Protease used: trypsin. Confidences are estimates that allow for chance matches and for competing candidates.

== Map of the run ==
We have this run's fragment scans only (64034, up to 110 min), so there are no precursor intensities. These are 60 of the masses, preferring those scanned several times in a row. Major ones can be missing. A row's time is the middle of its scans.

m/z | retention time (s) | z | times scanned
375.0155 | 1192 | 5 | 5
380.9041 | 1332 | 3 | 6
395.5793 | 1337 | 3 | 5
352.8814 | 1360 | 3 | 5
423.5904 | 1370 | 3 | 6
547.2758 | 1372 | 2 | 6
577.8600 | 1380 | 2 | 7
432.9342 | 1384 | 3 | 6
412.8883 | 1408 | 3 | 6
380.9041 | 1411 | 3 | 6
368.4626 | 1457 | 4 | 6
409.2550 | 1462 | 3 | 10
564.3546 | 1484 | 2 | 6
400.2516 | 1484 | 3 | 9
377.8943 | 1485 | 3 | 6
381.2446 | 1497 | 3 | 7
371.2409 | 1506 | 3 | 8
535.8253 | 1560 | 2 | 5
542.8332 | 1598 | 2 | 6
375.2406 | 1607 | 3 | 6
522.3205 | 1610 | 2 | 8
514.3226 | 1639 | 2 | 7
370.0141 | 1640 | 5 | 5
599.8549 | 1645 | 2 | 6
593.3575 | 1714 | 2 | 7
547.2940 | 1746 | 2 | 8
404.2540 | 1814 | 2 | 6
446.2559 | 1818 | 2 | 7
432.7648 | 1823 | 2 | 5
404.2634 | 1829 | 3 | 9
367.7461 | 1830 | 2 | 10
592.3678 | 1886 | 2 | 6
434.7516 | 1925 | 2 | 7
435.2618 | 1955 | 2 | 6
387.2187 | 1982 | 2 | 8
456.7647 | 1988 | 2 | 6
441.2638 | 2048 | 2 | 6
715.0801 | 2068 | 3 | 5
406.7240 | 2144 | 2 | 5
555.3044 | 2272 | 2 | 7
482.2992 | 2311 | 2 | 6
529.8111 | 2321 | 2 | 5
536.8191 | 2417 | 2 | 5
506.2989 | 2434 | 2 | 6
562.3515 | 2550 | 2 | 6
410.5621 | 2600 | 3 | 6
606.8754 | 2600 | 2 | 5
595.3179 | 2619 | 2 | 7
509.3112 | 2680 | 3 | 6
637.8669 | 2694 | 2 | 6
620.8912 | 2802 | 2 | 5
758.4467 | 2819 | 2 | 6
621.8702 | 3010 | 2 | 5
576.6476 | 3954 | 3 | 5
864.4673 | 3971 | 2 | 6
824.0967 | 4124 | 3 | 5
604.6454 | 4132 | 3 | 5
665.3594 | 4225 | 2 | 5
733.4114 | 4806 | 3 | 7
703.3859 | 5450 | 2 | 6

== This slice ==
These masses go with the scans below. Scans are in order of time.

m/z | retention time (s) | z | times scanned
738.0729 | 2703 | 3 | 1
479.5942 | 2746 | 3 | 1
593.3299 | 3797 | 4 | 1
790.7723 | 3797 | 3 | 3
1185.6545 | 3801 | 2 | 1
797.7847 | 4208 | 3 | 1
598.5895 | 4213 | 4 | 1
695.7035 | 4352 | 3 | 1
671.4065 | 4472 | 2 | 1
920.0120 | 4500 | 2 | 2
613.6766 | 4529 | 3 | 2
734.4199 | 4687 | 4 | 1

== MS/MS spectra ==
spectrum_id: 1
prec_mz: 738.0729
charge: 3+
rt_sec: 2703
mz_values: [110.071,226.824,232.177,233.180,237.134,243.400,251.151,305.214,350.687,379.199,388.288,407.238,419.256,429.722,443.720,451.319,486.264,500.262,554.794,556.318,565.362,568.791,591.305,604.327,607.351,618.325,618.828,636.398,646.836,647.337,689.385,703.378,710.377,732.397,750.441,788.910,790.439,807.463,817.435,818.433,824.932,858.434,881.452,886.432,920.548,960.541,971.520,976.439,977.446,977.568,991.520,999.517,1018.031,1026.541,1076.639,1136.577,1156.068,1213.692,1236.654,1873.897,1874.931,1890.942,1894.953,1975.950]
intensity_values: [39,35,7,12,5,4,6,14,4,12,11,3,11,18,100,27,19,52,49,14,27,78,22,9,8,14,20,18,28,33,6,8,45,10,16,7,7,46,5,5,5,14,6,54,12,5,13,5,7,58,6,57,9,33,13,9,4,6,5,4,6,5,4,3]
Interpreted peaks:
110.071	immonium H
237.134	int(HV)
251.151	int(IH)
305.214	whole tag
350.687	b5++
379.199	b6++
407.238	int(IHVG)
419.256	b2
443.720	b7++
451.319	y1
500.262	b8++
556.318	b3
565.362	y2
568.791	b9++
607.351	y9++
618.325	b10++
618.828	b10++ iso1
636.398	y3
646.836	b11++
647.337	b11++ iso1
703.378	b12++
732.397	precursor-NH3+++
750.441	y4
788.910	b14++
790.439	y5-NH3
807.463	y5
858.434	a7
881.452	b16++
886.432	b7
920.548	y6
960.541	y7-NH3
971.520	a8
977.568	y7
999.517	b8
1076.639	y8
1136.577	b9
1213.692	y9
Peptide call: [TMTpro]-GGHSGGEIHVGLGNANK[TMTpro]
Estimated probability: 99%

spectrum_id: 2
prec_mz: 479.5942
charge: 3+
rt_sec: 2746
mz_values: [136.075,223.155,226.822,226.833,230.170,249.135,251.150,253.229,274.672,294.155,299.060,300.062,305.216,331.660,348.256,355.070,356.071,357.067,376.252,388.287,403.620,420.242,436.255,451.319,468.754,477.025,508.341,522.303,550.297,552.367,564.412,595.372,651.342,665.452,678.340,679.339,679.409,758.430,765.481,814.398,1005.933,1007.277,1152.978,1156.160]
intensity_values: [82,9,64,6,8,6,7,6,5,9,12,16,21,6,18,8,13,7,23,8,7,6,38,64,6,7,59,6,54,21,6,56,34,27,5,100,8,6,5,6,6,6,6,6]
Interpreted peaks:
136.075	immonium Y
305.216	whole tag
436.255	b1
451.319	y1
508.341	y2
522.303	a2
550.297	b2
595.372	y3
651.342	a3
679.339	b3
758.430	y4
Peptide call: [TMTpro]-MNEYSGK[TMTpro]
Estimated probability: 99%

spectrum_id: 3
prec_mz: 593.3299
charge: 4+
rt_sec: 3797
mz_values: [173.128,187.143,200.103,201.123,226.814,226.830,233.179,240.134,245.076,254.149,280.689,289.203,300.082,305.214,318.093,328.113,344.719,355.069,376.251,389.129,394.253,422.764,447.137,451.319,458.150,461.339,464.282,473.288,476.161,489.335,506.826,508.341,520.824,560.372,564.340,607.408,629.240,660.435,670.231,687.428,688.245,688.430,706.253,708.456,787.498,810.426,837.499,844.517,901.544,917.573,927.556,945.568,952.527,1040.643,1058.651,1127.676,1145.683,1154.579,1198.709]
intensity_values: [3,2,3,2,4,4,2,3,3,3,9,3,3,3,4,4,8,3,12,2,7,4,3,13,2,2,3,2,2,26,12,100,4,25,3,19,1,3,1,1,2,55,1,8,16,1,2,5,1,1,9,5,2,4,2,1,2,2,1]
Interpreted peaks:
173.128	int(IS-CO)
200.103	int(AQ)
201.123	int(IS)
245.076	int(DE)
300.082	int(N[Deamidated]SD-H2O)
305.214	whole tag
318.093	int(N[Deamidated]SD)
376.251	b1
389.129	int(AN[Deamidated]SD)
447.137	int(N[Deamidated]SDE)
451.319	y1
461.339	a2
489.335	b2
508.341	y2
560.372	b3
607.408	y3
660.435	a4
688.430	b4
708.456	y4
787.498	b5
837.499	y5
844.517	b6
917.573	a7
927.556	b7-H2O
945.568	b7
952.527	y6
1040.643	b8-H2O
1058.651	b8
1127.676	b9-H2O
1145.683	b9
1154.579	y8
1198.709	b10-H2O
Peptide call: [TMTpro]-AIAQVGTISAN[Deamidated]SDETVGK[TMTpro]
Estimated probability: 95%

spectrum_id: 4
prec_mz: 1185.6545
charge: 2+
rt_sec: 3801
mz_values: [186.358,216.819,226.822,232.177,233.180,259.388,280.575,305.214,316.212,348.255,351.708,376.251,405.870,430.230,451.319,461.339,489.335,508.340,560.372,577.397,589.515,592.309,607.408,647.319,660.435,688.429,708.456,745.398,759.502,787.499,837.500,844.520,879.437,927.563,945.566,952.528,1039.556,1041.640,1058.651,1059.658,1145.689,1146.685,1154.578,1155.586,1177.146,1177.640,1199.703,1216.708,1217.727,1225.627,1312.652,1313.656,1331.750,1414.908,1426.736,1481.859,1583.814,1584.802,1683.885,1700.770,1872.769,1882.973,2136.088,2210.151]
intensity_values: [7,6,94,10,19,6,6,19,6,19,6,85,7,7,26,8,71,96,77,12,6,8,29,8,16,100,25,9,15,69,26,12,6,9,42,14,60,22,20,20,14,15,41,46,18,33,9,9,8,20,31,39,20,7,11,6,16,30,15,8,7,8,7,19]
The same neutral mass as scan 3, in a different charge state and at about the same time. Shared peaks include scan 3's b9, y1, y2, y3, y4, y5, y6 and y8.
Interpreted peaks:
305.214	whole tag
348.255	a1
376.251	b1
451.319	y1
461.339	a2
489.335	b2
508.340	y2
560.372	b3
607.408	y3
660.435	a4
688.429	b4
708.456	y4
759.502	a5
787.499	b5
837.500	y5
844.520	b6
927.563	b7-H2O
945.566	b7
952.528	y6
1039.556	y7
1058.651	b8
1059.658	b8 iso1
1145.689	b9
1146.685	b9 iso1
1154.578	y8
1155.586	y8 iso1
1177.146	precursor-NH3++
1177.640	precursor-NH3++ iso1
1199.703	b10-NH3
1216.708	b10
1225.627	y9
1312.652	y10
1313.656	y10 iso1
1331.750	b11
1583.814	y13
Peptide call: [TMTpro]-AIAQVGTISAN[Deamidated]SDETVGK[TMTpro]
Estimated probability: 99%

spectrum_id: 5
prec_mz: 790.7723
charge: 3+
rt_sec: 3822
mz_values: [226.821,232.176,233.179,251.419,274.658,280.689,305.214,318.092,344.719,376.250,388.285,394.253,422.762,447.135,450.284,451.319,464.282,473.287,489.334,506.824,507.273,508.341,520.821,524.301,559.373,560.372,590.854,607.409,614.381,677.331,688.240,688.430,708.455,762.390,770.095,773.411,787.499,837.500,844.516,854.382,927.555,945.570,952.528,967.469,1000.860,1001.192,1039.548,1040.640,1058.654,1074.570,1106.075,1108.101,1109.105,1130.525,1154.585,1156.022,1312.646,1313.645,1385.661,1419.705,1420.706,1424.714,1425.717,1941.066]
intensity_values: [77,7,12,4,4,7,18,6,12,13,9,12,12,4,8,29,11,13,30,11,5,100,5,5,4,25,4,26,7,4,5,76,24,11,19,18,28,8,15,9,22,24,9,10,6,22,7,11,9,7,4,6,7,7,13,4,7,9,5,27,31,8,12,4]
Same neutral mass as scan 4, at another charge and at about the same time. Shared peaks include that scan's y2, y3, y4, y5, y6, y7, y8 and y10.
Interpreted peaks:
305.214	whole tag
318.092	int(N[Deamidated]SD)
376.250	b1
447.135	int(N[Deamidated]SDE)
451.319	y1
489.334	b2
508.341	y2
560.372	b3
607.409	y3
688.430	b4
708.455	y4
787.499	b5
837.500	y5
844.516	b6
927.555	b7-H2O
945.570	b7
952.528	y6
1039.548	y7
1040.640	b8-H2O
1058.654	b8
1154.585	y8
1312.646	y10
1313.645	y10 iso1
Peptide call: [TMTpro]-AIAQVGTISAN[Deamidated]SDETVGK[TMTpro]
Estimated probability: 98%

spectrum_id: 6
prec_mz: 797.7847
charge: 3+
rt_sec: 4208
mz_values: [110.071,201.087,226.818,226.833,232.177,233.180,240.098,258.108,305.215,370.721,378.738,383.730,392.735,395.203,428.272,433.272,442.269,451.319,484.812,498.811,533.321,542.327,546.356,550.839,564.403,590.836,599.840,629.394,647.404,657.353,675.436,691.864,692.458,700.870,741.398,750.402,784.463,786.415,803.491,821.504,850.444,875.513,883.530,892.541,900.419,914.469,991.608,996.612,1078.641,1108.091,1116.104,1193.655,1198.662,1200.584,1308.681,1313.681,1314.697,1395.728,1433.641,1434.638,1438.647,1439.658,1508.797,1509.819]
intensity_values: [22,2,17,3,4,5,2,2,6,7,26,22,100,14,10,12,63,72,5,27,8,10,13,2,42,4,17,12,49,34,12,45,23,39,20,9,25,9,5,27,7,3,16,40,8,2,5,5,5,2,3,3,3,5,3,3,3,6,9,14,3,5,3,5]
Interpreted peaks:
110.071	immonium H
201.087	int(AE)
240.098	int(EQ-H2O)
258.108	int(EQ)
305.215	whole tag
383.730	b4-H2O++
392.735	b4++
433.272	b1
442.269	b5++
451.319	y1
498.811	b6++
533.321	b7-H2O++
542.327	b7++
546.356	b2
564.403	y2
590.836	b8-H2O++
599.840	b8++
629.394	b3-H2O
647.404	b3
657.353	b9++
675.436	y3-NH3
691.864	b10-H2O++
692.458	y3
700.870	b10++
741.398	b11-H2O++
750.402	b11++
784.463	b4
803.491	y4-H2O
821.504	y4
850.444	b13++
875.513	y5-NH3
883.530	b5
892.541	y5
914.469	b14++
991.608	y6
996.612	b6
1078.641	y7
1198.662	b8
1395.728	y10
1508.797	y11
Peptide call: [TMTpro]-QLTHVLSDDSVAEQLK[TMTpro]
Estimated probability: 99%

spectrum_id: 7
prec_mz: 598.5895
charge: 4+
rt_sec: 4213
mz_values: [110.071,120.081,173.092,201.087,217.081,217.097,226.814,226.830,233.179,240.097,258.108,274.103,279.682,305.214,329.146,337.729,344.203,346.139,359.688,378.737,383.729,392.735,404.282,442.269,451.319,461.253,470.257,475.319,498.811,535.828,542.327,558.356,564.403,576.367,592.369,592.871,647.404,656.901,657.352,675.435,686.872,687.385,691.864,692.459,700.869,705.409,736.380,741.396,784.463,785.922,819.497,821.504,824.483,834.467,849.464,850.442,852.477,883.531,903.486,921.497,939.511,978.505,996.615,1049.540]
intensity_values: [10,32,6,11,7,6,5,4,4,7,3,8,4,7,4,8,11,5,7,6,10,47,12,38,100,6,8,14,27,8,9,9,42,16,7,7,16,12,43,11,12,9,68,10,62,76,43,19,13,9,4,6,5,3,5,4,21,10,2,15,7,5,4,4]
Same neutral mass as scan 6, at another charge and at about the same time. Recurring here: scan 6's b7++, b9++, b10++, b13++, y1, y2, y3 and y4.
Interpreted peaks:
110.071	immonium H
173.092	int(AE-CO)
201.087	int(AE)
240.097	int(EQ-H2O)
258.108	int(EQ)
305.214	whole tag
329.146	int(AEQ)
383.729	b4-H2O++
392.735	b4++
442.269	b5++
451.319	y1
498.811	b6++
542.327	b7++
564.403	y2
647.404	b3
657.352	b9++
675.435	y3-NH3
691.864	b10-H2O++
692.459	y3
700.869	b10++
741.396	b11-H2O++
784.463	b4
785.922	b12++
821.504	y4
850.442	b13++
883.531	b5
996.615	b6
Peptide call: [TMTpro]-QLTHVLSDDSVAEQLK[TMTpro]
Estimated probability: 99%

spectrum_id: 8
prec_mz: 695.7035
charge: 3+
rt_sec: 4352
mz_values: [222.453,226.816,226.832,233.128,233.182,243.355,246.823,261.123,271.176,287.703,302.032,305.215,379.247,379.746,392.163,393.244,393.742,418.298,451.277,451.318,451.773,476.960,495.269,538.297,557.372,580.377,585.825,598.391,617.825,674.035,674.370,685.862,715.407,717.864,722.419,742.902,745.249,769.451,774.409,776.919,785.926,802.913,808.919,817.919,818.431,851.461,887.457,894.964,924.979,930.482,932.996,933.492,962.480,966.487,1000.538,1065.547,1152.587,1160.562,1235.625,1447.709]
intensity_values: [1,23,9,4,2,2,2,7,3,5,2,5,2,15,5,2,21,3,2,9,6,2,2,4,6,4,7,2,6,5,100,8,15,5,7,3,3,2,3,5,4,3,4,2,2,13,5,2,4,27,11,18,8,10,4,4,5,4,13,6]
Interpreted peaks:
271.176	y2-NH3
287.703	b2++
305.215	whole tag
393.742	b4++
418.298	b1
538.297	y4
557.372	b2-NH3
617.825	b8++
674.370	precursor-CH4SO+++
717.864	b10++
722.419	y6
769.451	b4-NH3
774.409	b11++
808.919	b12-H2O++
817.919	b12++
851.461	y7
966.487	y8
1065.547	y9
1152.587	y10
1235.625	y11-CH4SO
1447.709	y13-CH4SO
Peptide call: [TMTpro]-LRPDM[Oxidation]SVDEAISYIR
Estimated probability: 99%

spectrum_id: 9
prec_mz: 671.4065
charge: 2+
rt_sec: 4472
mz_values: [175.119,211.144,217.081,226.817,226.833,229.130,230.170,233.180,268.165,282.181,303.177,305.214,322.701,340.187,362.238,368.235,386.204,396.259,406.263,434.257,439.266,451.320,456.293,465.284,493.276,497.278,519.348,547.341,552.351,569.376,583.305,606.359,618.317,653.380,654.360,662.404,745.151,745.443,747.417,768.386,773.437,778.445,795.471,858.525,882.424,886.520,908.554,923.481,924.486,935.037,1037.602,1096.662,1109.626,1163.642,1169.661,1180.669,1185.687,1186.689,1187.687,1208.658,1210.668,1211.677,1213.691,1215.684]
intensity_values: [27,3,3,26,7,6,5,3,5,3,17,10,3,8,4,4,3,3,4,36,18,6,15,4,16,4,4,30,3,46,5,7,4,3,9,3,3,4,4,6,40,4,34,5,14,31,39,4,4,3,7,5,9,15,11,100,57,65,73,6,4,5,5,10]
Interpreted peaks:
175.119	y1
229.130	y2-NH3
282.181	int(PIA)
305.214	whole tag
340.187	int(LPE)
406.263	a1
434.257	b1
439.266	y4-NH3
456.293	y4
519.348	a2
547.341	b2
552.351	y5-NH3
569.376	y5
662.404	precursor-H2O++
745.443	a4
773.437	b4
778.445	y7-NH3
795.471	y7
858.525	a5
886.520	b5
908.554	y8
1096.662	b7
Peptide call: [TMTpro]-ELPELPIAR
Estimated probability: 99%

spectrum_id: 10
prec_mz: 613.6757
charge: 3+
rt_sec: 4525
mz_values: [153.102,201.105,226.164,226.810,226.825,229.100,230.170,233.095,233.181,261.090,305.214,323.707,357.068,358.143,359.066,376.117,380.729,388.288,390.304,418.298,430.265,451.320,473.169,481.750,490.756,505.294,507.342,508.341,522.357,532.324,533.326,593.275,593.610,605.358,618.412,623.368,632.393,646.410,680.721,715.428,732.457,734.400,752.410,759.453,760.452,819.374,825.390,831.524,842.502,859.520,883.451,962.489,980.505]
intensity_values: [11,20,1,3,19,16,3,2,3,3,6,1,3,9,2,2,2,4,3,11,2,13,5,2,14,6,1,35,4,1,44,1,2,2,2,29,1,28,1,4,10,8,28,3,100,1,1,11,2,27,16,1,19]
Interpreted peaks:
201.105	int(PM-CO)
226.164	y1++
229.100	int(PM)
233.095	int(ME-CO)
261.090	int(ME)
305.214	whole tag
358.143	int(PME)
376.117	int(MED)
390.304	a1
418.298	b1
451.320	y1
473.169	int(PMED)
481.750	y6-H2O++
490.756	y6++
508.341	y2
533.326	b2
605.358	y3-H2O
618.412	a3
623.368	y3
646.410	b3
732.457	a4
734.400	y4-H2O
752.410	y4
760.452	b4
831.524	a5
842.502	b5-NH3
859.520	b5
883.451	y5
962.489	y6-H2O
980.505	y6
Peptide call: [TMTpro]-LDLNVPMEDGK[TMTpro]
Estimated probability: 99%

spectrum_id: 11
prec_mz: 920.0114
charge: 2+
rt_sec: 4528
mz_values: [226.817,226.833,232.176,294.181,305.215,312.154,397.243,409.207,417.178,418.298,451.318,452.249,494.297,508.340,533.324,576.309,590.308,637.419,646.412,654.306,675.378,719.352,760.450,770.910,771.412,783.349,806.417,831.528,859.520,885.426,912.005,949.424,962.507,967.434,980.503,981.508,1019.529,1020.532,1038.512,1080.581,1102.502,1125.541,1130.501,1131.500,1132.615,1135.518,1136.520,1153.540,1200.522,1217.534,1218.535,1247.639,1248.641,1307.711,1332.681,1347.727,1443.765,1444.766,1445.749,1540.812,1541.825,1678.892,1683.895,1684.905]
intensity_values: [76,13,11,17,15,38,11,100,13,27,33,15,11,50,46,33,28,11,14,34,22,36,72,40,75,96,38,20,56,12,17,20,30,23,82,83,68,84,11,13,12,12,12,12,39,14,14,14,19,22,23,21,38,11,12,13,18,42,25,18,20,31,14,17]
Same neutral mass as scan 10, in a different charge state and at about the same time. Shared peaks include scan 10's b1, b2, b3, b4, b5, y1, y2 and y6.
Interpreted peaks:
305.215	whole tag
418.298	b1
451.318	y1
508.340	y2
533.324	b2
646.412	b3
760.450	b4
831.528	a5
859.520	b5
980.503	y6
981.508	y6 iso1
Peptide call: [TMTpro]-LDLNVPMEDGK[TMTpro]
Estimated probability: 99%

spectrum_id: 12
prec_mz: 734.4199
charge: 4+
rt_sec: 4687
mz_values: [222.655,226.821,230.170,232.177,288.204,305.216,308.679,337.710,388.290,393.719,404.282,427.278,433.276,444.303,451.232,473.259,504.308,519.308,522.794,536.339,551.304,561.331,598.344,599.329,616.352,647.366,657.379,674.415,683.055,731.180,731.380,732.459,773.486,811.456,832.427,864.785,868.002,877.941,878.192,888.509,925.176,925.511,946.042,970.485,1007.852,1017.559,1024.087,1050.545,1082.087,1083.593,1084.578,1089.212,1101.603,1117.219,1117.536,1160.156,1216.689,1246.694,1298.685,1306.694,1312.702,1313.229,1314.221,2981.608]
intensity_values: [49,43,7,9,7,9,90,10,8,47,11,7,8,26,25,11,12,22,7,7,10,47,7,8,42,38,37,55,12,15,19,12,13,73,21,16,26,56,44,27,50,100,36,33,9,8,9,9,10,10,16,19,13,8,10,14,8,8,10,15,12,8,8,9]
Interpreted peaks:
222.655	y3++
305.216	whole tag
308.679	y5++
427.278	y3-NH3
433.276	b2
444.303	y3
473.259	y8++
504.308	b3
522.794	y9++
551.304	y10++
561.331	b4
598.344	y5-H2O
599.329	y5-NH3
616.352	y5
657.379	y12++
674.415	b5
683.055	y16+++
731.380	y6
773.486	b6
811.456	b11++
832.427	y7
868.002	b12++
888.509	b7
946.042	b14++
1017.559	b8
1024.087	y16++
1083.593	y10-H2O
1084.578	y10-NH3
1101.603	y10
1160.156	b18++
Peptide call: [TMTpro]-GAAGIVDEK[TMTpro]GDLVGVITDGDIRR
Estimated probability: 99%

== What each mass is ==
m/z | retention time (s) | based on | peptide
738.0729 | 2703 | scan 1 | [TMTpro]-GGHSGGEIHVGLGNANK[TMTpro]
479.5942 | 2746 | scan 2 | [TMTpro]-MNEYSGK[TMTpro]
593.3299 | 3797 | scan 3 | [TMTpro]-AIAQVGTISAN[Deamidated]SDETVGK[TMTpro]
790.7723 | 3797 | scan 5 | [TMTpro]-AIAQVGTISAN[Deamidated]SDETVGK[TMTpro]
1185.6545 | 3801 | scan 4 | [TMTpro]-AIAQVGTISAN[Deamidated]SDETVGK[TMTpro]
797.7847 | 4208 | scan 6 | [TMTpro]-QLTHVLSDDSVAEQLK[TMTpro]
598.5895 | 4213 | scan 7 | [TMTpro]-QLTHVLSDDSVAEQLK[TMTpro]
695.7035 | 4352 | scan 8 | [TMTpro]-LRPDM[Oxidation]SVDEAISYIR
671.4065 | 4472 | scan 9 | [TMTpro]-ELPELPIAR
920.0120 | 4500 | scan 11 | [TMTpro]-LDLNVPMEDGK[TMTpro]
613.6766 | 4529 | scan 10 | [TMTpro]-LDLNVPMEDGK[TMTpro]
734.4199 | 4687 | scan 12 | [TMTpro]-GAAGIVDEK[TMTpro]GDLVGVITDGDIRR